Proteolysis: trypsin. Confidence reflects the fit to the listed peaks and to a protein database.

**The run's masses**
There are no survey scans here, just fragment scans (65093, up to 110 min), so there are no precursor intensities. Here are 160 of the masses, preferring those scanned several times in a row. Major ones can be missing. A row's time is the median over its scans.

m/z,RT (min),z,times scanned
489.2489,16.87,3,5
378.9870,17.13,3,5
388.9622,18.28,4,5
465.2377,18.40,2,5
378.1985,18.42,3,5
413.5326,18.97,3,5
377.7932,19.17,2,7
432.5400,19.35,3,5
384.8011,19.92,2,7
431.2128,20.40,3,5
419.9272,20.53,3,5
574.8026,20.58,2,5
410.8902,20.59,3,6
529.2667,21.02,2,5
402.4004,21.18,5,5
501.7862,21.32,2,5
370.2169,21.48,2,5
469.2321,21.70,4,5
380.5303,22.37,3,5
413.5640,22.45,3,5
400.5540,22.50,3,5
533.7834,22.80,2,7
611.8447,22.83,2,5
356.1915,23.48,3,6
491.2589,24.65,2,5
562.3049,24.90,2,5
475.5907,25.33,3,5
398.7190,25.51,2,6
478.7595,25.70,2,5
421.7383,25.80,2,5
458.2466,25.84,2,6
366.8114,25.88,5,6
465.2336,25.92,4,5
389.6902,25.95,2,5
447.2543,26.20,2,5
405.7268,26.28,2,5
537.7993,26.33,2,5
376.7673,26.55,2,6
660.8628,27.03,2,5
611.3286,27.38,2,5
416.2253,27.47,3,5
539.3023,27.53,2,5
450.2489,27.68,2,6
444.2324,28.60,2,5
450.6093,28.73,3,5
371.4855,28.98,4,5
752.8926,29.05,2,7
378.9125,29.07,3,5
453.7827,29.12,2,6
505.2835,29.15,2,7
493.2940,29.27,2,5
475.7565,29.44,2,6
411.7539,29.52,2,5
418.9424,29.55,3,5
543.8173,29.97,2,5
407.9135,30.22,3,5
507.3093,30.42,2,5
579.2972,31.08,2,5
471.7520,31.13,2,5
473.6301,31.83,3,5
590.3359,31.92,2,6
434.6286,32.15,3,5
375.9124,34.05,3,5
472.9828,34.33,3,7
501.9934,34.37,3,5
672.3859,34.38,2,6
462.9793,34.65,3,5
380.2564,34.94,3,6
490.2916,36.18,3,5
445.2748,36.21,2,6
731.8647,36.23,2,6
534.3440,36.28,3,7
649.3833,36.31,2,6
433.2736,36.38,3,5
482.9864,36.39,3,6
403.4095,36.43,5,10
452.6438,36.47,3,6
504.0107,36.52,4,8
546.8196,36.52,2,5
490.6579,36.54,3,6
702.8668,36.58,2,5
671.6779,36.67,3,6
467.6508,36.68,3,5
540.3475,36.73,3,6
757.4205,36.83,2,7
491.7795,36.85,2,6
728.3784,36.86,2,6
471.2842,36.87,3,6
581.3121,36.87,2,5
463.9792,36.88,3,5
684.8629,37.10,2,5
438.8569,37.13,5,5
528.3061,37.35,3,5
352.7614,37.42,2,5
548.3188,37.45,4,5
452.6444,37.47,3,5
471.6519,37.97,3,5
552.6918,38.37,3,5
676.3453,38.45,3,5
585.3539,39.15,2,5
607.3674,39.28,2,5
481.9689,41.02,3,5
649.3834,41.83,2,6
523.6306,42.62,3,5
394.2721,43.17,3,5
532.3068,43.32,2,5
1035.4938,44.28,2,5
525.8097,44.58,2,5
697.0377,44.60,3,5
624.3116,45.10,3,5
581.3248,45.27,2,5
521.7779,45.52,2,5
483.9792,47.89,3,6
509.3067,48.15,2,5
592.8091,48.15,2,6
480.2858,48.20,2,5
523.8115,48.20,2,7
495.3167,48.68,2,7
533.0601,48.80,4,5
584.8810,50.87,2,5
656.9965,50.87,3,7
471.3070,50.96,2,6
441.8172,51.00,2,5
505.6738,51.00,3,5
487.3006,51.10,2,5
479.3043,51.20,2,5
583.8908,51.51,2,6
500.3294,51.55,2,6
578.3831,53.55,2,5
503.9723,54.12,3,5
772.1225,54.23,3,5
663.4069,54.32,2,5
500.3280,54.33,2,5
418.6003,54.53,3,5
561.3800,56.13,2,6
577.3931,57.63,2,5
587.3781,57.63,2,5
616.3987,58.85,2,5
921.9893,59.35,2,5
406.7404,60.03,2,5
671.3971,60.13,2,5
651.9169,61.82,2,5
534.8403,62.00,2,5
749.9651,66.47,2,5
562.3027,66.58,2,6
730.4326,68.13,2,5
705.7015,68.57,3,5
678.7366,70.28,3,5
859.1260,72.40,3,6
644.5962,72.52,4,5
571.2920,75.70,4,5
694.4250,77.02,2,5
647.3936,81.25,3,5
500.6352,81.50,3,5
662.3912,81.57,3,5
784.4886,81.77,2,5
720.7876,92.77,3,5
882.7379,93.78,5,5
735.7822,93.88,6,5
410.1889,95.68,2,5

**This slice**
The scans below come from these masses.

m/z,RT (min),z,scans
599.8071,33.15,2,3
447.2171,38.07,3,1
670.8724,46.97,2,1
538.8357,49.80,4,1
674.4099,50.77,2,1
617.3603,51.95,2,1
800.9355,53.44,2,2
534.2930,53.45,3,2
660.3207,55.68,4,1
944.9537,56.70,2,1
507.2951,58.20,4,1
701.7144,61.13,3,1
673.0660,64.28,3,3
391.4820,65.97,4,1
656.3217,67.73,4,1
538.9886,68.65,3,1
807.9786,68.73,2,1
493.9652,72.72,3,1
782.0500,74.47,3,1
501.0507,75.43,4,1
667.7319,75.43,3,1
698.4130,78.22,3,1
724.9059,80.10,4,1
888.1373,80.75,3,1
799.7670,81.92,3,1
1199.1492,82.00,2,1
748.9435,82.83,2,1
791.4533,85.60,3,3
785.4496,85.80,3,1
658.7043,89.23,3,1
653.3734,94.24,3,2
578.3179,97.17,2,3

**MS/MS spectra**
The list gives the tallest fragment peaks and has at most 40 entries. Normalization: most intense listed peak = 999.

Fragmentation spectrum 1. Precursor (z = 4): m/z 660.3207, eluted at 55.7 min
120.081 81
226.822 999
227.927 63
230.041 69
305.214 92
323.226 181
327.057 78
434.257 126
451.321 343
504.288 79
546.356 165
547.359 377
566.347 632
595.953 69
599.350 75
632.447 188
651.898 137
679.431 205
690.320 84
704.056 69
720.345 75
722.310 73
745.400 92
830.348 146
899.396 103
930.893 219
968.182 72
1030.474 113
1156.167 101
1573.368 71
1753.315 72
Assignment: (tmtpro)-EGNDFYHEM(ox)TDSNVIDK(tmtpro) (0.99)
Fragment annotation:
120.081 81 imm F
226.822 999 unknown
227.927 63 unknown
230.041 69 unknown
305.214 92 cleaved tag
323.226 181 unknown
327.057 78 unknown
434.257 126 b1
451.321 343 y1
504.288 79 unknown
546.356 165 unknown
547.359 377 unknown
566.347 632 y2
595.953 69 unknown
599.350 75 unknown
632.447 188 unknown
651.898 137 unknown
679.431 205 y3
690.320 84 unknown
704.056 69 unknown
720.345 75 b4
722.310 73 b9²⁺
745.400 92 unknown
830.348 146 b11²⁺
899.396 103 unknown
930.893 219 b13²⁺
968.182 72 unknown
1030.474 113 b6
1156.167 101 unknown
1573.368 71 unknown
1753.315 72 unknown

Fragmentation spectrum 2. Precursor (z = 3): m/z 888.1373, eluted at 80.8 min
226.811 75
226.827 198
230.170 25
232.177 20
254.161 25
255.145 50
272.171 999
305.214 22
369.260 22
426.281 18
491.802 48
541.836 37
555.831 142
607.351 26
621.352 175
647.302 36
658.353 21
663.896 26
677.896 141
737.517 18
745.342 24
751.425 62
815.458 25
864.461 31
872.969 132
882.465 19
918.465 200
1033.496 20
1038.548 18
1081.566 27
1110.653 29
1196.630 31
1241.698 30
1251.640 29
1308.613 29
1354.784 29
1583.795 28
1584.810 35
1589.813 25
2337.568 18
Assignment: (tmtpro)-K(tmtpro)NMQMIFQDPYASLDPR (0.99)
Fragment annotation:
226.811 75 unknown
226.827 198 unknown
230.170 25 unknown
232.177 20 unknown
254.161 25 y2-H2O
255.145 50 y2-NH3
272.171 999 y2
305.214 22 cleaved tag
369.260 22 b1²⁺
426.281 18 b2²⁺
491.802 48 b3²⁺
541.836 37 unknown
555.831 142 b4²⁺
607.351 26 unknown
621.352 175 b5²⁺
647.302 36 internal PYASLD
658.353 21 y6
663.896 26 unknown
677.896 141 b6²⁺
737.517 18 b1
745.342 24 unknown
751.425 62 b7²⁺
815.458 25 b8²⁺
864.461 31 b9-NH3²⁺
872.969 132 b9²⁺
882.465 19 precursor-NH3³⁺
918.465 200 y8
1033.496 20 y9
1038.548 18 b12²⁺
1081.566 27 unknown
1110.653 29 b4
1196.630 31 unknown
1241.698 30 b5
1251.640 29 unknown
1308.613 29 y11
1354.784 29 b6
1583.795 28 unknown
1584.810 35 unknown
1589.813 25 unknown
2337.568 18 unknown

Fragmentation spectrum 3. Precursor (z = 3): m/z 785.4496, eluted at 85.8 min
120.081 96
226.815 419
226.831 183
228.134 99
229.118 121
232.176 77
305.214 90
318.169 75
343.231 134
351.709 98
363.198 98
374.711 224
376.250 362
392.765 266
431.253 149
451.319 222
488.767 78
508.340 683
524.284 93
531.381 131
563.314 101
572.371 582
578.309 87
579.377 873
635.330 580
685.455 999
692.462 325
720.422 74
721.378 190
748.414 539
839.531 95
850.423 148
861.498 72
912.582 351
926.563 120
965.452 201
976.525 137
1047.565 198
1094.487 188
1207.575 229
Assignment: (tmtpro)-APVIVQFSN(-nh3)GGASFIAGK(tmtpro) (0.70); else another sequence or form (0.30)
Fragment annotation:
120.081 96 imm F
226.815 419 unknown
226.831 183 unknown
228.134 99 internal VQ
229.118 121 unknown
232.176 77 unknown
305.214 90 cleaved tag
318.169 75 unknown
343.231 134 unknown
351.709 98 unknown
363.198 98 unknown
374.711 224 unknown
376.250 362 b1
392.765 266 unknown
431.253 149 unknown
451.319 222 y1
488.767 78 unknown
508.340 683 y2
524.284 93 unknown
531.381 131 unknown
563.314 101 unknown
572.371 582 b3
578.309 87 unknown
579.377 873 y3
635.330 580 unknown
685.455 999 b4
692.462 325 y4
720.422 74 unknown
721.378 190 unknown
748.414 539 unknown
839.531 95 y5
850.423 148 unknown
861.498 72 unknown
912.582 351 b6
926.563 120 y6
965.452 201 unknown
976.525 137 unknown
1047.565 198 unknown
1094.487 188 unknown
1207.575 229 unknown

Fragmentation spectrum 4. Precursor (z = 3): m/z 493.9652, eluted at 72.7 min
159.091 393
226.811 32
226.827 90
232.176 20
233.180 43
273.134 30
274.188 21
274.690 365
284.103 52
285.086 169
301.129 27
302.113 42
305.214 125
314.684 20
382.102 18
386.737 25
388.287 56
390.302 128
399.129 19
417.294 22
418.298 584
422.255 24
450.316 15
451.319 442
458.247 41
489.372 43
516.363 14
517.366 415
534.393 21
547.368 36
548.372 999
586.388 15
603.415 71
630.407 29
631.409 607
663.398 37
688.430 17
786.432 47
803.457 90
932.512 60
Assignment: (tmtpro)-LVNWDPK(tmtpro) (0.99)
Fragment annotation:
159.091 393 imm W
226.811 32 unknown
226.827 90 unknown
232.176 20 unknown
233.180 43 unknown
273.134 30 internal NW-CO
274.188 21 unknown
274.690 365 y2²⁺
284.103 52 unknown
285.086 169 unknown
301.129 27 internal NW
302.113 42 internal WD
305.214 125 cleaved tag
314.684 20 unknown
382.102 18 unknown
386.737 25 unknown
388.287 56 unknown
390.302 128 a1
399.129 19 unknown
417.294 22 unknown
418.298 584 b1
422.255 24 unknown
450.316 15 unknown
451.319 442 y1
458.247 41 unknown
489.372 43 a2
516.363 14 unknown
517.366 415 b2
534.393 21 unknown
547.368 36 unknown
548.372 999 y2
586.388 15 unknown
603.415 71 a3
630.407 29 unknown
631.409 607 b3
663.398 37 y3
688.430 17 unknown
786.432 47 unknown
803.457 90 unknown
932.512 60 b5

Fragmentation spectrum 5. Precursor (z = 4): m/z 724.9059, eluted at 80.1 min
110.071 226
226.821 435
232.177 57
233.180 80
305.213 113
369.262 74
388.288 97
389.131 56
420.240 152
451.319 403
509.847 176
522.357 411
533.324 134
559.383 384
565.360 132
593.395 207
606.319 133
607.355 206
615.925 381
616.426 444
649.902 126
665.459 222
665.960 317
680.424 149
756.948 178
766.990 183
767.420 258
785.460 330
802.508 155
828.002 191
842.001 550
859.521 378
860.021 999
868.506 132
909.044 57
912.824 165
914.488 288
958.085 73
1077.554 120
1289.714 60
Assignment: (tmtpro)-LDLYGK(tmtpro)VDGLHYFSDNK(tmtpro) (0.99)
Fragment annotation:
110.071 226 imm H
226.821 435 unknown
232.177 57 unknown
233.180 80 unknown
305.213 113 cleaved tag
369.262 74 unknown
388.288 97 unknown
389.131 56 unknown
420.240 152 unknown
451.319 403 y1
509.847 176 unknown
522.357 411 unknown
533.324 134 b2
559.383 384 unknown
565.360 132 y2
593.395 207 unknown
606.319 133 unknown
607.355 206 b11³⁺
615.925 381 unknown
616.426 444 unknown
649.902 126 b6²⁺
665.459 222 unknown
665.960 317 unknown
680.424 149 unknown
756.948 178 b8²⁺
766.990 183 unknown
767.420 258 y4
785.460 330 b9²⁺
802.508 155 unknown
828.002 191 unknown
842.001 550 b10²⁺
859.521 378 unknown
860.021 999 unknown
868.506 132 unknown
909.044 57 unknown
912.824 165 unknown
914.488 288 y5
958.085 73 unknown
1077.554 120 y6
1289.714 60 unknown

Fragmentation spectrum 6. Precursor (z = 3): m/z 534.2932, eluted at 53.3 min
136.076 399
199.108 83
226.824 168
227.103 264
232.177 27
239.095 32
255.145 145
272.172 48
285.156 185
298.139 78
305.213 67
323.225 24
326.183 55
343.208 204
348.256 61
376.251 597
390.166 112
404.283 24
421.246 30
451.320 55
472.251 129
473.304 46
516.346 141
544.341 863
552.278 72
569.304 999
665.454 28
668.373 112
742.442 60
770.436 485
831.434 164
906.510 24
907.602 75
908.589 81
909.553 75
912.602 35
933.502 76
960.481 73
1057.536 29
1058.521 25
Assignment: (tmtpro)-APAPEYVPEAPR (0.99)
Fragment annotation:
136.076 399 imm Y
199.108 83 internal PE-CO
226.824 168 unknown
227.103 264 internal PE
232.177 27 unknown
239.095 32 unknown
255.145 145 y2-NH3
272.172 48 y2
285.156 185 y5²⁺
298.139 78 internal APE
305.213 67 cleaved tag
323.225 24 unknown
326.183 55 y3-NH3
343.208 204 y3
348.256 61 a1
376.251 597 b1
390.166 112 internal PEY
404.283 24 unknown
421.246 30 unknown
451.320 55 unknown
472.251 129 y4
473.304 46 b2
516.346 141 a3
544.341 863 b3
552.278 72 y5-NH3
569.304 999 y5
665.454 28 unknown
668.373 112 y6
742.442 60 a5
770.436 485 b5
831.434 164 y7
906.510 24 unknown
907.602 75 unknown
908.589 81 unknown
909.553 75 unknown
912.602 35 unknown
933.502 76 b6
960.481 73 y8
1057.536 29 y9
1058.521 25 unknown

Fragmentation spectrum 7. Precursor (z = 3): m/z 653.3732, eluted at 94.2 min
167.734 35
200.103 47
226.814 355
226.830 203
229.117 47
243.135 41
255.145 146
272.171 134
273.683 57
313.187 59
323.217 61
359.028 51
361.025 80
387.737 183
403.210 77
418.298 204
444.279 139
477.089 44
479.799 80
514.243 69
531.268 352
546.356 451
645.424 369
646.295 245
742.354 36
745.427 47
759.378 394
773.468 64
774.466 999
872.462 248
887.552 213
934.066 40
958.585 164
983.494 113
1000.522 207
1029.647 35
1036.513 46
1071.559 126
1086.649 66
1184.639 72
Assignment: (tmtpro)-LQVELAQLLDQMPR (0.99)
Fragment annotation:
167.734 35 unknown
200.103 47 internal AQ
226.814 355 unknown
226.830 203 unknown
229.117 47 internal VE
243.135 41 internal EL
255.145 146 y2-NH3
272.171 134 y2
273.683 57 unknown
313.187 59 internal LAQ
323.217 61 unknown
359.028 51 unknown
361.025 80 unknown
387.737 183 unknown
403.210 77 y3
418.298 204 b1
444.279 139 unknown
477.089 44 unknown
479.799 80 unknown
514.243 69 y4-NH3
531.268 352 y4
546.356 451 b2
645.424 369 b3
646.295 245 y5
742.354 36 y6-NH3
745.427 47 unknown
759.378 394 y6
773.468 64 unknown
774.466 999 b4
872.462 248 y7
887.552 213 b5
934.066 40 unknown
958.585 164 b6
983.494 113 y8-NH3
1000.522 207 y8
1029.647 35 unknown
1036.513 46 unknown
1071.559 126 y9
1086.649 66 b7
1184.639 72 y10

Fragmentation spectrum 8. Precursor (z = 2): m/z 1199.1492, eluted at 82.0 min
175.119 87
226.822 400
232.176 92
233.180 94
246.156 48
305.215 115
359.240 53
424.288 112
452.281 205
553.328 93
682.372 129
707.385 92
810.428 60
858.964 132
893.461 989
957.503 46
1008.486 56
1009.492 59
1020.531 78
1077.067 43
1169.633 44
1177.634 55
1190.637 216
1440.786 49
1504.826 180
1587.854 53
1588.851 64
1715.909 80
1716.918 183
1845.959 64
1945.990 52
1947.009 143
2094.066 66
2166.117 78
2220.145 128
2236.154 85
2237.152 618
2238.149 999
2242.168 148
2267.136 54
Assignment: (tmtpro)-FTEGAFK(tmtpro)DWGYQLAR (0.99)
Fragment annotation:
175.119 87 y1
226.822 400 unknown
232.176 92 unknown
233.180 94 unknown
246.156 48 y2
305.215 115 cleaved tag
359.240 53 y3
424.288 112 a1
452.281 205 b1
553.328 93 b2
682.372 129 b3
707.385 92 y6
810.428 60 b5
858.964 132 unknown
893.461 989 y7
957.503 46 b6
1008.486 56 y8
1009.492 59 y8 13C
1020.531 78 unknown
1077.067 43 unknown
1169.633 44 unknown
1177.634 55 unknown
1190.637 216 precursor-NH3²⁺
1440.786 49 y9
1504.826 180 b8
1587.854 53 y10
1588.851 64 y10 13C
1715.909 80 y12
1716.918 183 unknown
1845.959 64 unknown
1945.990 52 y14
1947.009 143 unknown
2094.066 66 unknown
2166.117 78 unknown
2220.145 128 unknown
2236.154 85 unknown
2237.152 618 unknown
2238.149 999 unknown
2242.168 148 unknown
2267.136 54 unknown

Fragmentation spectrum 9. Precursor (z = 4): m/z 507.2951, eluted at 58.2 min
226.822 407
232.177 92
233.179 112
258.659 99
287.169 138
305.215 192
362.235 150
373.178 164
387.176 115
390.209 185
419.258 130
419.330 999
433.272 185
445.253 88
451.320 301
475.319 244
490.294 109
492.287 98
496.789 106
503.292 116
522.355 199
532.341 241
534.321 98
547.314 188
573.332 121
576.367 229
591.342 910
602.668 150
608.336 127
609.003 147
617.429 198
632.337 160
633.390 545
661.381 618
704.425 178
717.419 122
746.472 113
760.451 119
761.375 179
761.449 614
Assignment: (tmtpro)-GGLEVEEITNRAK(tmtpro) selected as M+2 (0.65); else (tmtpro)-GGLEVEEITN(deam)RAK(tmtpro) selected as M+1 (0.25)
Either deamidation, or the instrument picked a heavier isotope.
Fragment annotation, assuming the first:
226.822 407 y3³⁺
232.177 92 unknown
233.179 112 unknown
258.659 99 unknown
287.169 138 unknown
305.215 192 cleaved tag
362.235 150 b1
373.178 164 unknown
387.176 115 unknown
390.209 185 unknown
419.258 130 b2
419.330 999 unknown
433.272 185 unknown
445.253 88 unknown
451.320 301 y1
475.319 244 unknown
490.294 109 unknown
492.287 98 unknown
496.789 106 unknown
503.292 116 unknown
522.355 199 y2
532.341 241 b3
534.321 98 unknown
547.314 188 unknown
573.332 121 unknown
576.367 229 unknown
591.342 910 unknown
602.668 150 unknown
608.336 127 unknown
609.003 147 unknown
617.429 198 unknown
632.337 160 unknown
633.390 545 a4
661.381 618 b4
704.425 178 unknown
717.419 122 unknown
746.472 113 unknown
760.451 119 b5
761.375 179 unknown
761.449 614 b5 13C

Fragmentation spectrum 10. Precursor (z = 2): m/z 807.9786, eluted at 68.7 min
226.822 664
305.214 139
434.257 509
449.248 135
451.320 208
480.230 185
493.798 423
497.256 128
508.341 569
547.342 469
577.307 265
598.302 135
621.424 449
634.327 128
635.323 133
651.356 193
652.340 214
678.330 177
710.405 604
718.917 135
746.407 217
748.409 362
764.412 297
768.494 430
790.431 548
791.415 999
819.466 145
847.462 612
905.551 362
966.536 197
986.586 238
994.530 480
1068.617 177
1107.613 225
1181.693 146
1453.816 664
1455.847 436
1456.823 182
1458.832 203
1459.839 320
Assignment: (tmtpro)-EIYHFIGK(tmtpro) (0.50); else (tmtpro)-ELYHFIGK(tmtpro) (0.50)
Mass alone cannot separate the I and L versions.
Fragment annotation, assuming the first:
226.822 664 unknown
305.214 139 cleaved tag
434.257 509 b1
449.248 135 unknown
451.320 208 y1
480.230 185 unknown
493.798 423 unknown
497.256 128 unknown
508.341 569 y2
547.342 469 b2
577.307 265 unknown
598.302 135 unknown
621.424 449 y3
634.327 128 unknown
635.323 133 unknown
651.356 193 unknown
652.340 214 unknown
678.330 177 unknown
710.405 604 b3
718.917 135 unknown
746.407 217 unknown
748.409 362 unknown
764.412 297 unknown
768.494 430 y4
790.431 548 unknown
791.415 999 unknown
819.466 145 a4
847.462 612 b4
905.551 362 y5
966.536 197 a5
986.586 238 unknown
994.530 480 b5
1068.617 177 y6
1107.613 225 b6
1181.693 146 y7
1453.816 664 unknown
1455.847 436 unknown
1456.823 182 unknown
1458.832 203 unknown
1459.839 320 unknown

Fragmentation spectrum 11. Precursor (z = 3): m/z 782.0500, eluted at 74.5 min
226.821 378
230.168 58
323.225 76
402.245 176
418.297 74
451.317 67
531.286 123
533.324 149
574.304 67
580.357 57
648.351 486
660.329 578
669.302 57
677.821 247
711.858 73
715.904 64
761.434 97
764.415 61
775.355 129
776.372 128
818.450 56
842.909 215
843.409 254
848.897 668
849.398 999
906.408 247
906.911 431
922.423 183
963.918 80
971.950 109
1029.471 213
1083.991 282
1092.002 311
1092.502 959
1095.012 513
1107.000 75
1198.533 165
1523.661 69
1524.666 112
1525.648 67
Assignment: (tmtpro)-LDDLGGDRFEFDEENLR (0.99)
Fragment annotation:
226.821 378 unknown
230.168 58 unknown
323.225 76 unknown
402.245 176 y3
418.297 74 b1
451.317 67 unknown
531.286 123 y4
533.324 149 b2
574.304 67 unknown
580.357 57 unknown
648.351 486 b3
660.329 578 y5
669.302 57 y10-NH3²⁺
677.821 247 y10²⁺
711.858 73 b10²⁺
715.904 64 unknown
761.434 97 b4
764.415 61 unknown
775.355 129 y6
776.372 128 precursor-NH3³⁺
818.450 56 b5
842.909 215 b12²⁺
843.409 254 b12²⁺ 13C
848.897 668 y14²⁺
849.398 999 y14²⁺ 13C
906.408 247 y15²⁺
906.911 431 y15²⁺ 13C
922.423 183 y7
963.918 80 y16²⁺
971.950 109 b14²⁺
1029.471 213 unknown
1083.991 282 unknown
1092.002 311 unknown
1092.502 959 unknown
1095.012 513 unknown
1107.000 75 unknown
1198.533 165 y9
1523.661 69 unknown
1524.666 112 unknown
1525.648 67 unknown

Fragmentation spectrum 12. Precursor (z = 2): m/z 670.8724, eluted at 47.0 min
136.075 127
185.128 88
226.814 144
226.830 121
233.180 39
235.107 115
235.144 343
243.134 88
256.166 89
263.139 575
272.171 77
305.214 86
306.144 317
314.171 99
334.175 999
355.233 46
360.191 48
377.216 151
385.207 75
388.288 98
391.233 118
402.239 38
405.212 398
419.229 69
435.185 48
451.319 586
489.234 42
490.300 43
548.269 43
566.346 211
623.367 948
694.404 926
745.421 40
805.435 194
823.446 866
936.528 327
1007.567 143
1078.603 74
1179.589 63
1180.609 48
Assignment: VYAAIEAGDK(tmtpro) (0.99)
Fragment annotation:
136.075 127 imm Y
185.128 88 internal AI
226.814 144 unknown
226.830 121 unknown
233.180 39 unknown
235.107 115 internal YA
235.144 343 a2
243.134 88 internal IE
256.166 89 internal AAI
263.139 575 b2
272.171 77 unknown
305.214 86 cleaved tag
306.144 317 internal YAA
314.171 99 internal AIE
334.175 999 b3
355.233 46 unknown
360.191 48 unknown
377.216 151 a4
385.207 75 internal AAIE
388.288 98 unknown
391.233 118 unknown
402.239 38 unknown
405.212 398 b4
419.229 69 internal YAAI
435.185 48 unknown
451.319 586 y1
489.234 42 unknown
490.300 43 unknown
548.269 43 unknown
566.346 211 y2
623.367 948 y3
694.404 926 y4
745.421 40 unknown
805.435 194 y5-H2O
823.446 866 y5
936.528 327 y6
1007.567 143 y7
1078.603 74 y8
1179.589 63 unknown
1180.609 48 unknown

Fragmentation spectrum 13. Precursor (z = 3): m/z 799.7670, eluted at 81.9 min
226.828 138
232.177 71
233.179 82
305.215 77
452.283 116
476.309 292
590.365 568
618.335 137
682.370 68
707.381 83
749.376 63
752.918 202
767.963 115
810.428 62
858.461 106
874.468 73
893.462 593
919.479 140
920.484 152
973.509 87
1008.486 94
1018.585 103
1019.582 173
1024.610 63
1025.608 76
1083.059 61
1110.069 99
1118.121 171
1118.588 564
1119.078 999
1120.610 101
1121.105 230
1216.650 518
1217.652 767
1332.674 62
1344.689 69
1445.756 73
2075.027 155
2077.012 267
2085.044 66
The same neutral mass as scan 8, at another charge and at about the same time. Shared peaks include scan 8's b1, b3, b5, y6, y7 and y8.
Assignment: (tmtpro)-FTEGAFK(tmtpro)DWGYQLAR (0.99)
Fragment annotation:
226.828 138 unknown
232.177 71 unknown
233.179 82 unknown
305.215 77 cleaved tag
452.283 116 b1
476.309 292 unknown
590.365 568 unknown
618.335 137 unknown
682.370 68 b3
707.381 83 y6
749.376 63 unknown
752.918 202 b8²⁺
767.963 115 unknown
810.428 62 b5
858.461 106 y12²⁺
874.468 73 b10²⁺
893.462 593 y7
919.479 140 unknown
920.484 152 unknown
973.509 87 y14²⁺
1008.486 94 y8
1018.585 103 unknown
1019.582 173 unknown
1024.610 63 unknown
1025.608 76 unknown
1083.059 61 unknown
1110.069 99 unknown
1118.121 171 unknown
1118.588 564 unknown
1119.078 999 unknown
1120.610 101 unknown
1121.105 230 unknown
1216.650 518 unknown
1217.652 767 unknown
1332.674 62 unknown
1344.689 69 unknown
1445.756 73 unknown
2075.027 155 unknown
2077.012 267 unknown
2085.044 66 unknown
Looks chimeric with: (tmtpro)-K(tmtpro)VDIDPTVGLMPFQAR, charge 3, m/z 799.13; its peaks: y5 618.335, y6 749.376, y8 919.479, y11 1216.650

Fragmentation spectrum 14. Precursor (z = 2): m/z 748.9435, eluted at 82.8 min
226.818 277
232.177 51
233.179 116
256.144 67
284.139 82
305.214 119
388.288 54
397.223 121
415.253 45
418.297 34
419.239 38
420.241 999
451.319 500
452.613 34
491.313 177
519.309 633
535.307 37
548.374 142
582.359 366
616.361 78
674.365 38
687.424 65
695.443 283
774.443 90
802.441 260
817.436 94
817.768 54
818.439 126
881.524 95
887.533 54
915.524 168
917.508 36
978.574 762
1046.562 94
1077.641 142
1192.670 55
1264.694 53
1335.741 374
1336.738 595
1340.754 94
Assignment: (tmtpro)-DVPWLMK(tmtpro) (0.99)
Fragment annotation:
226.818 277 unknown
232.177 51 unknown
233.179 116 unknown
256.144 67 internal PW-CO
284.139 82 internal PW
305.214 119 cleaved tag
388.288 54 unknown
397.223 121 internal PWL
415.253 45 unknown
418.297 34 unknown
419.239 38 unknown
420.241 999 b1
451.319 500 y1
452.613 34 unknown
491.313 177 a2
519.309 633 b2
535.307 37 unknown
548.374 142 unknown
582.359 366 y2
616.361 78 b3
674.365 38 unknown
687.424 65 unknown
695.443 283 y3
774.443 90 a4
802.441 260 b4
817.436 94 unknown
817.768 54 unknown
818.439 126 unknown
881.524 95 y4
887.533 54 a5
915.524 168 b5
917.508 36 unknown
978.574 762 y5
1046.562 94 b6
1077.641 142 y6
1192.670 55 unknown
1264.694 53 unknown
1335.741 374 unknown
1336.738 595 unknown
1340.754 94 unknown

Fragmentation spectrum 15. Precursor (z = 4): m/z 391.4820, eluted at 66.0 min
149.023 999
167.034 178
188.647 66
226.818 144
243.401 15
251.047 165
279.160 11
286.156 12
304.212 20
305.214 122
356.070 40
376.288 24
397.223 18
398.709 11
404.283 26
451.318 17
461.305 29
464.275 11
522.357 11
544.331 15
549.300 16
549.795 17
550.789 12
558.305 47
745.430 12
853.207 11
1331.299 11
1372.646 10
Assignment: no peptide assigned

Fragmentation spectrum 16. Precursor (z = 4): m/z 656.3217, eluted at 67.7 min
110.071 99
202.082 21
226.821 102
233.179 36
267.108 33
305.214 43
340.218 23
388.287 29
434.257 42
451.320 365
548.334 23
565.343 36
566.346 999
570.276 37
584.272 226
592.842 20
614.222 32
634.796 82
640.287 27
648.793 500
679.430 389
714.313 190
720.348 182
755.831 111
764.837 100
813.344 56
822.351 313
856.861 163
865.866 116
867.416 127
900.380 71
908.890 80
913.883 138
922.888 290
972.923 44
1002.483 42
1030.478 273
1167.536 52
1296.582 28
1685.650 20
Against scan 1, this peptide measures about 16.00 Da lighter. The peaks in common include that scan's b1, b4, b6, y1, y2 and y3. Moved by the same mass, divided by the ion's charge: that scan's b9²⁺ to 714.313, b11²⁺ to 822.351, b13²⁺ to 922.888.
Assignment: (tmtpro)-EGNDFYHEMTDSNVIDK(tmtpro) (0.99)
Fragment annotation:
110.071 99 imm H
202.082 21 internal SN
226.821 102 unknown
233.179 36 unknown
267.108 33 internal HE
305.214 43 cleaved tag
340.218 23 y3²⁺
388.287 29 unknown
434.257 42 b1
451.320 365 y1
548.334 23 y2-H2O
565.343 36 unknown
566.346 999 y2
570.276 37 unknown
584.272 226 b7²⁺
592.842 20 unknown
614.222 32 unknown
634.796 82 unknown
640.287 27 unknown
648.793 500 b8²⁺
679.430 389 y3
714.313 190 b9²⁺
720.348 182 b4
755.831 111 b10-H2O²⁺
764.837 100 b10²⁺
813.344 56 b11-H2O²⁺
822.351 313 b11²⁺
856.861 163 b12-H2O²⁺
865.866 116 b12²⁺
867.416 127 b5
900.380 71 unknown
908.890 80 unknown
913.883 138 b13-H2O²⁺
922.888 290 b13²⁺
972.923 44 unknown
1002.483 42 a6
1030.478 273 b6
1167.536 52 b7
1296.582 28 b8
1685.650 20 unknown

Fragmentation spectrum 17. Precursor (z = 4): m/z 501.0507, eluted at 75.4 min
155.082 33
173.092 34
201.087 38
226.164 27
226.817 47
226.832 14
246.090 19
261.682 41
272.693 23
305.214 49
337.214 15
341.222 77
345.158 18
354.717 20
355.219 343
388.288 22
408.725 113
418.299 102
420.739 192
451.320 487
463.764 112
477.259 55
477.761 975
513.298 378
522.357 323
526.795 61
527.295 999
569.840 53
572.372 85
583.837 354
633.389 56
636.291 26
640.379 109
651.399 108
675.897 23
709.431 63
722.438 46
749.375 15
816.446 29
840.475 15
Assignment: (tmtpro)-LPGHMNVLLAEAK(tmtpro) (0.99)
Fragment annotation:
155.082 33 internal PG
173.092 34 internal AE-CO
201.087 38 internal AE
226.164 27 y1²⁺
226.817 47 unknown
226.832 14 unknown
246.090 19 internal MN
261.682 41 y2²⁺
272.693 23 unknown
305.214 49 cleaved tag
337.214 15 unknown
341.222 77 unknown
345.158 18 internal MNV
354.717 20 unknown
355.219 343 b4²⁺
388.288 22 unknown
408.725 113 unknown
418.299 102 b1
420.739 192 b5²⁺
451.320 487 y1
463.764 112 unknown
477.259 55 unknown
477.761 975 b6²⁺
513.298 378 unknown
522.357 323 y2
526.795 61 unknown
527.295 999 b7²⁺
569.840 53 unknown
572.372 85 b3
583.837 354 b8²⁺
633.389 56 y3-H2O
636.291 26 internal PGHMNV
640.379 109 b9²⁺
651.399 108 y3
675.897 23 b10²⁺
709.431 63 b4
722.438 46 y4
749.375 15 unknown
816.446 29 unknown
840.475 15 b5

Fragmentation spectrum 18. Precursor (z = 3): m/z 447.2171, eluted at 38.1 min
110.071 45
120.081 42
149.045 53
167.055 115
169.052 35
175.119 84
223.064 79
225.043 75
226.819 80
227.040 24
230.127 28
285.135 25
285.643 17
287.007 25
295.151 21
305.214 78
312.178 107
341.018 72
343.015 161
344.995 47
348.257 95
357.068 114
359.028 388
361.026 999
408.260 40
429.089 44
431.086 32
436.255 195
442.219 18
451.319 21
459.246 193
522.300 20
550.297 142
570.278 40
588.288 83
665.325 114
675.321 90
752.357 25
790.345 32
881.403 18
Assignment: (tmtpro)-MNDSEFHR (0.99)
Fragment annotation:
110.071 45 imm H
120.081 42 imm F
149.045 53 unknown
167.055 115 unknown
169.052 35 unknown
175.119 84 y1
223.064 79 unknown
225.043 75 unknown
226.819 80 unknown
227.040 24 unknown
230.127 28 y3²⁺
285.135 25 unknown
285.643 17 y4-H2O²⁺
287.007 25 unknown
295.151 21 y2-NH3
305.214 78 cleaved tag
312.178 107 y2
341.018 72 unknown
343.015 161 unknown
344.995 47 unknown
348.257 95 unknown
357.068 114 unknown
359.028 388 unknown
361.026 999 unknown
408.260 40 a1
429.089 44 unknown
431.086 32 unknown
436.255 195 b1
442.219 18 y3-NH3
451.319 21 unknown
459.246 193 y3
522.300 20 a2
550.297 142 b2
570.278 40 y4-H2O
588.288 83 y4
665.325 114 b3
675.321 90 y5
752.357 25 b4
790.345 32 y6
881.403 18 b5

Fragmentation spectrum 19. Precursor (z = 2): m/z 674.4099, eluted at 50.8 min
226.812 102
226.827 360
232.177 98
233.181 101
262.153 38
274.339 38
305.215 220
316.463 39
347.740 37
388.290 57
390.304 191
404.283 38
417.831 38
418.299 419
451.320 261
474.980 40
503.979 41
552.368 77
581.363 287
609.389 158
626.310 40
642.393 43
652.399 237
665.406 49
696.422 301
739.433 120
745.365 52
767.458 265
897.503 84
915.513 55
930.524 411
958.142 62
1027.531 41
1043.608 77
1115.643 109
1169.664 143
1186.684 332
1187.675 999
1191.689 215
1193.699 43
Assignment: (tmtpro)-LYASGTK(tmtpro) (0.99)
Fragment annotation:
226.812 102 unknown
226.827 360 unknown
232.177 98 unknown
233.181 101 unknown
262.153 38 unknown
274.339 38 unknown
305.215 220 cleaved tag
316.463 39 unknown
347.740 37 unknown
388.290 57 unknown
390.304 191 a1
404.283 38 unknown
417.831 38 unknown
418.299 419 b1
451.320 261 y1
474.980 40 unknown
503.979 41 unknown
552.368 77 y2
581.363 287 b2
609.389 158 y3
626.310 40 unknown
642.393 43 unknown
652.399 237 b3
665.406 49 precursor-H2O²⁺
696.422 301 y4
739.433 120 b4
745.365 52 unknown
767.458 265 y5
897.503 84 b6
915.513 55 unknown
930.524 411 y6
958.142 62 unknown
1027.531 41 unknown
1043.608 77 unknown
1115.643 109 unknown
1169.664 143 unknown
1186.684 332 unknown
1187.675 999 unknown
1191.689 215 unknown
1193.699 43 unknown

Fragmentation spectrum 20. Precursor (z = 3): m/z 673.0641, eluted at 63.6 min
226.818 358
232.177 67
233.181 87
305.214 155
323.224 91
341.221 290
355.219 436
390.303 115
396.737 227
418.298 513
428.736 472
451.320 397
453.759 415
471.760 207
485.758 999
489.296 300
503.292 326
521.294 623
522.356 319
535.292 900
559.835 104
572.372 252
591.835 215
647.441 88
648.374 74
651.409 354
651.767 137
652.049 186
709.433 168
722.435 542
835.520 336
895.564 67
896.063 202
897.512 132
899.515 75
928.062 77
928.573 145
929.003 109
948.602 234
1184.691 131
Relative to scan 17, this peptide measures about 16.00 Da heavier. Shared peaks include scan 17's b1, b3, b4, b4²⁺, y1, y2 and y4. Moved by the same mass, divided by the ion's charge: that scan's b5²⁺ to 428.736, b6²⁺ to 485.758, b7²⁺ to 535.292, b8²⁺ to 591.835, b9²⁺ to 648.374.
Assignment: (tmtpro)-LPGHM(ox)NVLLAEAK(tmtpro) (0.99)
Fragment annotation:
226.818 358 unknown
232.177 67 unknown
233.181 87 unknown
305.214 155 cleaved tag
323.224 91 unknown
341.221 290 unknown
355.219 436 b4²⁺
390.303 115 a1
396.737 227 unknown
418.298 513 b1
428.736 472 b5²⁺
451.320 397 y1
453.759 415 unknown
471.760 207 unknown
485.758 999 b6²⁺
489.296 300 unknown
503.292 326 unknown
521.294 623 unknown
522.356 319 y2
535.292 900 b7²⁺
559.835 104 unknown
572.372 252 b3
591.835 215 b8²⁺
647.441 88 unknown
648.374 74 b9²⁺
651.409 354 unknown
651.767 137 unknown
652.049 186 unknown
709.433 168 b4
722.435 542 y4
835.520 336 y5
895.564 67 unknown
896.063 202 unknown
897.512 132 unknown
899.515 75 unknown
928.062 77 unknown
928.573 145 unknown
929.003 109 unknown
948.602 234 y6
1184.691 131 unknown

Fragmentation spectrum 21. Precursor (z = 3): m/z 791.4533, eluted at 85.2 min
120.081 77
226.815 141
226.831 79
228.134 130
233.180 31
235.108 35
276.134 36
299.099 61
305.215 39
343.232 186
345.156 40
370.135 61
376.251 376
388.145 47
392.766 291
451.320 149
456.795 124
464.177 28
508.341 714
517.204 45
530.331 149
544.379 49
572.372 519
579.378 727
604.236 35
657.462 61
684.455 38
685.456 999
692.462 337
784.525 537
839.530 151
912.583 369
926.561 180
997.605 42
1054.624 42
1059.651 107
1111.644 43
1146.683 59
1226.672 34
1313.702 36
Assignment: (tmtpro)-APVIVQFSN(deam)GGASFIAGK(tmtpro) (0.99)
Fragment annotation:
120.081 77 imm F
226.815 141 unknown
226.831 79 unknown
228.134 130 internal VQ
233.180 31 unknown
235.108 35 internal FS
276.134 36 internal QF
299.099 61 unknown
305.215 39 cleaved tag
343.232 186 unknown
345.156 40 unknown
370.135 61 unknown
376.251 376 b1
388.145 47 unknown
392.766 291 unknown
451.320 149 y1
456.795 124 unknown
464.177 28 unknown
508.341 714 y2
517.204 45 unknown
530.331 149 unknown
544.379 49 a3
572.372 519 b3
579.378 727 y3
604.236 35 unknown
657.462 61 a4
684.455 38 unknown
685.456 999 b4
692.462 337 y4
784.525 537 b5
839.530 151 y5
912.583 369 b6
926.561 180 y6
997.605 42 y7
1054.624 42 y8
1059.651 107 b7
1111.644 43 y9
1146.683 59 b8
1226.672 34 y10
1313.702 36 y11

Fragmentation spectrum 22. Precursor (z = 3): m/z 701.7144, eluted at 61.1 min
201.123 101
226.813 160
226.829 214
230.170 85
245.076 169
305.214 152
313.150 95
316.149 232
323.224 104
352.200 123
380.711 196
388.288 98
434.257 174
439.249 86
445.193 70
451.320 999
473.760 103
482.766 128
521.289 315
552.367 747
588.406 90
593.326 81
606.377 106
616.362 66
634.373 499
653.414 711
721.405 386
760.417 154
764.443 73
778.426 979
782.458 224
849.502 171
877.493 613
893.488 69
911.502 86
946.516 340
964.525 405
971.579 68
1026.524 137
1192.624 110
Assignment: (tmtpro)-ESISGVSLDEETTK(tmtpro) (0.99)
Fragment annotation:
201.123 101 internal SI
226.813 160 unknown
226.829 214 unknown
230.170 85 unknown
245.076 169 internal DE
305.214 152 cleaved tag
313.150 95 unknown
316.149 232 internal SLD
323.224 104 unknown
352.200 123 unknown
380.711 196 unknown
388.288 98 unknown
434.257 174 b1
439.249 86 unknown
445.193 70 internal SLDE
451.320 999 y1
473.760 103 unknown
482.766 128 unknown
521.289 315 b2
552.367 747 y2
588.406 90 unknown
593.326 81 unknown
606.377 106 a3
616.362 66 b3-H2O
634.373 499 b3
653.414 711 y3
721.405 386 b4
760.417 154 b5-H2O
764.443 73 y4-H2O
778.426 979 b5
782.458 224 y4
849.502 171 a6
877.493 613 b6
893.488 69 y5-H2O
911.502 86 y5
946.516 340 b7-H2O
964.525 405 b7
971.579 68 unknown
1026.524 137 y6
1192.624 110 unknown

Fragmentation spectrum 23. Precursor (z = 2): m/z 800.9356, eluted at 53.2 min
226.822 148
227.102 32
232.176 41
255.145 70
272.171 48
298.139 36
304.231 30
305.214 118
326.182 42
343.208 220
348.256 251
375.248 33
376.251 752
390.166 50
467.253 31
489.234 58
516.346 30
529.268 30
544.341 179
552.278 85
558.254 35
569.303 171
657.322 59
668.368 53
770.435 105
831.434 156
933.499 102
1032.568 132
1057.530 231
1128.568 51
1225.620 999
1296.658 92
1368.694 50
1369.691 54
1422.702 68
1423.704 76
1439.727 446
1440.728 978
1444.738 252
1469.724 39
The same neutral mass as scan 6, in a different charge state and at about the same time. Shared peaks include that scan's b5, b6, y2, y3, y5, y6, y7 and y9.
Assignment: (tmtpro)-APAPEYVPEAPR (0.99)
Fragment annotation:
226.822 148 unknown
227.102 32 internal PE
232.176 41 unknown
255.145 70 y2-NH3
272.171 48 y2
298.139 36 internal APE
304.231 30 unknown
305.214 118 cleaved tag
326.182 42 y3-NH3
343.208 220 y3
348.256 251 a1
375.248 33 unknown
376.251 752 b1
390.166 50 internal PEY
467.253 31 unknown
489.234 58 internal PEYV
516.346 30 a3
529.268 30 y9²⁺
544.341 179 b3
552.278 85 y5-NH3
558.254 35 internal PAPEY
569.303 171 y5
657.322 59 internal PAPEYV
668.368 53 y6
770.435 105 b5
831.434 156 y7
933.499 102 b6
1032.568 132 b7
1057.530 231 y9
1128.568 51 y10
1225.620 999 y11
1296.658 92 unknown
1368.694 50 unknown
1369.691 54 unknown
1422.702 68 unknown
1423.704 76 unknown
1439.727 446 unknown
1440.728 978 unknown
1444.738 252 unknown
1469.724 39 unknown

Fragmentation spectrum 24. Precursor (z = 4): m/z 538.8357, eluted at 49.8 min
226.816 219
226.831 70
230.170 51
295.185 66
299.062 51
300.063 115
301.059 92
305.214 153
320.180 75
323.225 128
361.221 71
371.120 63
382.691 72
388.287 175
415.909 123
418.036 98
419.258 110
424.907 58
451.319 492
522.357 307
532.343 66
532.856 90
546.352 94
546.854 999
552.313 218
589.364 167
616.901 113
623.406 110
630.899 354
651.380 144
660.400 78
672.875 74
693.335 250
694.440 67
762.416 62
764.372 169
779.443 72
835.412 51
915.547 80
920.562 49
Assignment: (tmtpro)-NLGAK(tmtpro)PAPTATAK(tmtpro) (0.99)
Fragment annotation:
226.816 219 unknown
226.831 70 unknown
230.170 51 unknown
295.185 66 unknown
299.062 51 unknown
300.063 115 unknown
301.059 92 unknown
305.214 153 cleaved tag
320.180 75 unknown
323.225 128 unknown
361.221 71 unknown
371.120 63 unknown
382.691 72 unknown
388.287 175 unknown
415.909 123 unknown
418.036 98 unknown
419.258 110 b1
424.907 58 unknown
451.319 492 y1
522.357 307 y2
532.343 66 b2
532.856 90 unknown
546.352 94 unknown
546.854 999 b5²⁺
552.313 218 unknown
589.364 167 b3
616.901 113 unknown
623.406 110 y3
630.899 354 b7²⁺
651.380 144 unknown
660.400 78 b4
672.875 74 unknown
693.335 250 unknown
694.440 67 y4
762.416 62 unknown
764.372 169 unknown
779.443 72 unknown
835.412 51 unknown
915.547 80 unknown
920.562 49 unknown

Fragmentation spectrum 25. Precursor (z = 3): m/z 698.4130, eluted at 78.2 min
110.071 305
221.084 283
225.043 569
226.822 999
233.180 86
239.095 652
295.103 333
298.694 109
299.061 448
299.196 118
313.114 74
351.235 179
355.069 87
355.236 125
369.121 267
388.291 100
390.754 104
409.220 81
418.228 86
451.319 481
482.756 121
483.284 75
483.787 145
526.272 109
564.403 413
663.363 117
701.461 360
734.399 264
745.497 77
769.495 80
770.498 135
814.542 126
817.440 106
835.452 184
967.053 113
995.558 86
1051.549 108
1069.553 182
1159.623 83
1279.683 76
Assignment: (tmtpro)-EASAATFSPLIHLK(tmtpro) (0.99)
Fragment annotation:
110.071 305 imm H
221.084 283 unknown
225.043 569 unknown
226.822 999 unknown
233.180 86 unknown
239.095 652 unknown
295.103 333 unknown
298.694 109 unknown
299.061 448 unknown
299.196 118 unknown
313.114 74 unknown
351.235 179 y3²⁺
355.069 87 unknown
355.236 125 unknown
369.121 267 unknown
388.291 100 unknown
390.754 104 unknown
409.220 81 unknown
418.228 86 unknown
451.319 481 y1
482.756 121 unknown
483.284 75 unknown
483.787 145 unknown
526.272 109 unknown
564.403 413 y2
663.363 117 b4
701.461 360 y3
734.399 264 b5
745.497 77 unknown
769.495 80 unknown
770.498 135 unknown
814.542 126 y4
817.440 106 b6-H2O
835.452 184 b6
967.053 113 unknown
995.558 86 unknown
1051.549 108 unknown
1069.553 182 b8
1159.623 83 unknown
1279.683 76 b10

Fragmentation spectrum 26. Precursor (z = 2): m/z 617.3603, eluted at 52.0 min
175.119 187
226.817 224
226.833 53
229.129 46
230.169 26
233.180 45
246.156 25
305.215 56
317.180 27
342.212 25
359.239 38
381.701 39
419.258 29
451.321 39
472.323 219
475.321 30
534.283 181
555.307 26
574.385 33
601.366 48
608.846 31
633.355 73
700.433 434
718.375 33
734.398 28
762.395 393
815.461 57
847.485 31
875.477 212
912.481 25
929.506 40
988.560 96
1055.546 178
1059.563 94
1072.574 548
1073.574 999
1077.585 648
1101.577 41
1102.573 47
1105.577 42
Assignment: (tmtpro)-NDVEIIAR (0.99)
Fragment annotation:
175.119 187 y1
226.817 224 unknown
226.833 53 unknown
229.129 46 y2-NH3
230.169 26 unknown
233.180 45 unknown
246.156 25 y2
305.215 56 cleaved tag
317.180 27 unknown
342.212 25 y3-NH3
359.239 38 y3
381.701 39 unknown
419.258 29 b1
451.321 39 unknown
472.323 219 y4
475.321 30 unknown
534.283 181 b2
555.307 26 unknown
574.385 33 unknown
601.366 48 y5
608.846 31 precursor-NH3²⁺
633.355 73 b3
700.433 434 y6
718.375 33 unknown
734.398 28 a4
762.395 393 b4
815.461 57 y7
847.485 31 a5
875.477 212 b5
912.481 25 unknown
929.506 40 unknown
988.560 96 b6
1055.546 178 unknown
1059.563 94 unknown
1072.574 548 unknown
1073.574 999 unknown
1077.585 648 unknown
1101.577 41 unknown
1102.573 47 unknown
1105.577 42 unknown

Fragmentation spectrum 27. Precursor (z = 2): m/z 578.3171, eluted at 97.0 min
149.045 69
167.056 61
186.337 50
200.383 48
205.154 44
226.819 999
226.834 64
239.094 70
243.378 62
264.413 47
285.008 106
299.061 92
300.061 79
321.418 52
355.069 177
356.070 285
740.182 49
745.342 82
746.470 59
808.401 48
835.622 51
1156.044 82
Assignment: no reliable match

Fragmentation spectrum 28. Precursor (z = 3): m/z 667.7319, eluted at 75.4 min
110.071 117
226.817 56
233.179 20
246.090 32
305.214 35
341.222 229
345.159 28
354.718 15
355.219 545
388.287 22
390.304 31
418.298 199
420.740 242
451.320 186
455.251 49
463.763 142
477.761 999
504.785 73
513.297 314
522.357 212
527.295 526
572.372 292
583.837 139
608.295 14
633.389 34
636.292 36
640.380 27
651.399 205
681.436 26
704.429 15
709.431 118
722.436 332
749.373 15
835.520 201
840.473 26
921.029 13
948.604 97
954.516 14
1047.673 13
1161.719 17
The same neutral mass as scan 17, at another charge and at about the same time. Shared peaks include that scan's b6²⁺, b7²⁺, b8²⁺, b9²⁺, y1, y2, y3 and y4.
Assignment: (tmtpro)-LPGHMNVLLAEAK(tmtpro) (0.99)
Fragment annotation:
110.071 117 imm H
226.817 56 unknown
233.179 20 unknown
246.090 32 internal MN
305.214 35 cleaved tag
341.222 229 unknown
345.159 28 internal MNV
354.718 15 unknown
355.219 545 b4²⁺
388.287 22 unknown
390.304 31 a1
418.298 199 b1
420.740 242 b5²⁺
451.320 186 y1
455.251 49 unknown
463.763 142 unknown
477.761 999 b6²⁺
504.785 73 unknown
513.297 314 unknown
522.357 212 y2
527.295 526 b7²⁺
572.372 292 b3
583.837 139 b8²⁺
608.295 14 unknown
633.389 34 y3-H2O
636.292 36 internal PGHMNV
640.380 27 b9²⁺
651.399 205 y3
681.436 26 a4
704.429 15 y4-H2O
709.431 118 b4
722.436 332 y4
749.373 15 unknown
835.520 201 y5
840.473 26 b5
921.029 13 unknown
948.604 97 y6
954.516 14 b6
1047.673 13 y7
1161.719 17 y8

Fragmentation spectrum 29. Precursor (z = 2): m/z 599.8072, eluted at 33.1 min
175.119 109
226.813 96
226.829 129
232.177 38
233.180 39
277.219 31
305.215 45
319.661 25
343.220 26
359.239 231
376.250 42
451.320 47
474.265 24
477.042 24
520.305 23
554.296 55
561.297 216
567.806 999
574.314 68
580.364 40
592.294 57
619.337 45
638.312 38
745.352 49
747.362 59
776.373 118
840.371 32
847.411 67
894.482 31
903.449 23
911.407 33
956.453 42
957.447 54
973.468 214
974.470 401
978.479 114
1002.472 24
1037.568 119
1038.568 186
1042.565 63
Assignment: (tmtpro)-M(ox)ADSDALR (0.99)
Fragment annotation:
175.119 109 y1
226.813 96 unknown
226.829 129 unknown
232.177 38 unknown
233.180 39 unknown
277.219 31 unknown
305.215 45 cleaved tag
319.661 25 unknown
343.220 26 unknown
359.239 231 y3
376.250 42 unknown
451.320 47 unknown
474.265 24 y4
477.042 24 unknown
520.305 23 unknown
554.296 55 unknown
561.297 216 y5
567.806 999 precursor-CH4SO²⁺
574.314 68 b3-CH4SO
580.364 40 unknown
592.294 57 unknown
619.337 45 unknown
638.312 38 b3
745.352 49 unknown
747.362 59 y7
776.373 118 b5-CH4SO
840.371 32 b5
847.411 67 b6-CH4SO
894.482 31 unknown
903.449 23 unknown
911.407 33 b6
956.453 42 unknown
957.447 54 unknown
973.468 214 unknown
974.470 401 unknown
978.479 114 unknown
1002.472 24 unknown
1037.568 119 unknown
1038.568 186 unknown
1042.565 63 unknown

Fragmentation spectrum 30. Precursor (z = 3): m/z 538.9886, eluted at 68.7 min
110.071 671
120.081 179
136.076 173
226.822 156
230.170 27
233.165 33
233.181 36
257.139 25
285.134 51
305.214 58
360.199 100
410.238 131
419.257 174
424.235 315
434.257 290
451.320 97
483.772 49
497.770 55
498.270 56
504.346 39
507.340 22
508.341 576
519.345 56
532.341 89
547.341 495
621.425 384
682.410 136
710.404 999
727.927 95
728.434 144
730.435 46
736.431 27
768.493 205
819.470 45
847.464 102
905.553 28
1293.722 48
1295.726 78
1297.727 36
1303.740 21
Assignment: (tmtpro)-EIYHFIGK(tmtpro) (0.50); else (tmtpro)-ELYHFIGK(tmtpro) (0.50)
Mass alone cannot separate the I and L versions.
Fragment annotation, assuming the first:
110.071 671 imm H
120.081 179 imm F
136.076 173 imm Y
226.822 156 unknown
230.170 27 unknown
233.165 33 unknown
233.181 36 unknown
257.139 25 internal HF-CO
285.134 51 internal HF
305.214 58 cleaved tag
360.199 100 unknown
410.238 131 unknown
419.257 174 unknown
424.235 315 b4²⁺
434.257 290 b1
451.320 97 y1
483.772 49 unknown
497.770 55 b5²⁺
498.270 56 b5²⁺ 13C
504.346 39 unknown
507.340 22 unknown
508.341 576 y2
519.345 56 a2
532.341 89 unknown
547.341 495 b2
621.425 384 y3
682.410 136 a3
710.404 999 b3
727.927 95 unknown
728.434 144 unknown
730.435 46 unknown
736.431 27 unknown
768.493 205 y4
819.470 45 a4
847.464 102 b4
905.553 28 y5
1293.722 48 unknown
1295.726 78 unknown
1297.727 36 unknown
1303.740 21 unknown

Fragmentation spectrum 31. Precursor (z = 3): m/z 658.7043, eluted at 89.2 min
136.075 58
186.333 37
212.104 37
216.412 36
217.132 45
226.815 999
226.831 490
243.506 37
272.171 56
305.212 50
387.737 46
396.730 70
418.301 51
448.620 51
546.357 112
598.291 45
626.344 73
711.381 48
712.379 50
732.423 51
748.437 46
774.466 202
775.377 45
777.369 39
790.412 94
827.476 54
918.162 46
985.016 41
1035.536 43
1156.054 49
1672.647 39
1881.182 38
Relative to scan 7, the neutral mass is about 15.99 Da heavier. Recurring here: scan 7's b1, b2, b4 and y2. Moved by the same mass: that scan's y6 to 775.377.
Assignment: (tmtpro)-LQVELAQLLDQM(ox)PR (0.90)
Fragment annotation:
136.075 58 unknown
186.333 37 unknown
212.104 37 unknown
216.412 36 unknown
217.132 45 unknown
226.815 999 unknown
226.831 490 unknown
243.506 37 unknown
272.171 56 y2
305.212 50 cleaved tag
387.737 46 unknown
396.730 70 unknown
418.301 51 b1
448.620 51 unknown
546.357 112 b2
598.291 45 y5-CH4SO
626.344 73 unknown
711.381 48 y6-CH4SO
712.379 50 unknown
732.423 51 unknown
748.437 46 unknown
774.466 202 b4
775.377 45 y6
777.369 39 unknown
790.412 94 unknown
827.476 54 unknown
918.162 46 unknown
985.016 41 unknown
1035.536 43 unknown
1156.054 49 unknown
1672.647 39 unknown
1881.182 38 unknown

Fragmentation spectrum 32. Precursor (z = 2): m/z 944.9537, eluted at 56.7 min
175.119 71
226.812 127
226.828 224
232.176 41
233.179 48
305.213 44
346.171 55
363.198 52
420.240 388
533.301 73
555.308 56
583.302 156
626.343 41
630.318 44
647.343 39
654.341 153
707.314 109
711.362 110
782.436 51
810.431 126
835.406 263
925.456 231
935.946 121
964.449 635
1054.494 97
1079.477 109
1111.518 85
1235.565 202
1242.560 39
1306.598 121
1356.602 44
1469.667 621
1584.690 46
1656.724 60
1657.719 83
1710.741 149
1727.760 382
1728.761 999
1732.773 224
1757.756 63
Assignment: (tmtpro)-DYAGVDEGMNGLSTR (0.99)
Fragment annotation:
175.119 71 y1
226.812 127 unknown
226.828 224 unknown
232.176 41 unknown
233.179 48 unknown
305.213 44 cleaved tag
346.171 55 y3-NH3
363.198 52 y3
420.240 388 b1
533.301 73 y5
555.308 56 a2
583.302 156 b2
626.343 41 a3
630.318 44 y6-NH3
647.343 39 y6
654.341 153 b3
707.314 109 unknown
711.362 110 b4
782.436 51 a5
810.431 126 b5
835.406 263 y8
925.456 231 b6
935.946 121 precursor-H2O²⁺
964.449 635 y9
1054.494 97 b7
1079.477 109 y10
1111.518 85 b8
1235.565 202 y12
1242.560 39 b9
1306.598 121 y13
1356.602 44 b10
1469.667 621 y14
1584.690 46 unknown
1656.724 60 unknown
1657.719 83 unknown
1710.741 149 unknown
1727.760 382 unknown
1728.761 999 unknown
1732.773 224 unknown
1757.756 63 unknown

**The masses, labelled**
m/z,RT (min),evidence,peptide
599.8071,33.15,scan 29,(tmtpro)-M(ox)ADSDALR
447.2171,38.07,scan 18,(tmtpro)-MNDSEFHR
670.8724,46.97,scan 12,VYAAIEAGDK(tmtpro)
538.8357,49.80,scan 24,(tmtpro)-NLGAK(tmtpro)PAPTATAK(tmtpro)
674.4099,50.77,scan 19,(tmtpro)-LYASGTK(tmtpro)
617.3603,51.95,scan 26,(tmtpro)-NDVEIIAR
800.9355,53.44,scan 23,(tmtpro)-APAPEYVPEAPR
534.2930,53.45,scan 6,(tmtpro)-APAPEYVPEAPR
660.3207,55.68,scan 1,(tmtpro)-EGNDFYHEM(ox)TDSNVIDK(tmtpro)
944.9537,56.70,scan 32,(tmtpro)-DYAGVDEGMNGLSTR
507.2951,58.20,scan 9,(tmtpro)-GGLEVEEITNRAK(tmtpro) selected as M+2 (uncertain)
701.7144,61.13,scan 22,(tmtpro)-ESISGVSLDEETTK(tmtpro)
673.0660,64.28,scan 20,(tmtpro)-LPGHM(ox)NVLLAEAK(tmtpro)
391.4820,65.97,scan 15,not assigned
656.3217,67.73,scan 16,(tmtpro)-EGNDFYHEMTDSNVIDK(tmtpro)
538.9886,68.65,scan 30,(tmtpro)-EIYHFIGK(tmtpro) (I or L uncertain)
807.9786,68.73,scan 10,(tmtpro)-EIYHFIGK(tmtpro) (I or L uncertain)
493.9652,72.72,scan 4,(tmtpro)-LVNWDPK(tmtpro)
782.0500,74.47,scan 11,(tmtpro)-LDDLGGDRFEFDEENLR
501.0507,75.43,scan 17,(tmtpro)-LPGHMNVLLAEAK(tmtpro)
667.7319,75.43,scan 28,(tmtpro)-LPGHMNVLLAEAK(tmtpro)
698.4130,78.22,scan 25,(tmtpro)-EASAATFSPLIHLK(tmtpro)
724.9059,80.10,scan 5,(tmtpro)-LDLYGK(tmtpro)VDGLHYFSDNK(tmtpro)
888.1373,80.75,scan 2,(tmtpro)-K(tmtpro)NMQMIFQDPYASLDPR
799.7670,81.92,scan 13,(tmtpro)-FTEGAFK(tmtpro)DWGYQLAR
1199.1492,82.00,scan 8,(tmtpro)-FTEGAFK(tmtpro)DWGYQLAR
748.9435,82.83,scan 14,(tmtpro)-DVPWLMK(tmtpro)
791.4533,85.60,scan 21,(tmtpro)-APVIVQFSN(deam)GGASFIAGK(tmtpro)
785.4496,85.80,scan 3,(tmtpro)-APVIVQFSN(-nh3)GGASFIAGK(tmtpro) (uncertain)
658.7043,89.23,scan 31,(tmtpro)-LQVELAQLLDQM(ox)PR
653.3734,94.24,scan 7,(tmtpro)-LQVELAQLLDQMPR
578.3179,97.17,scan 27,not assigned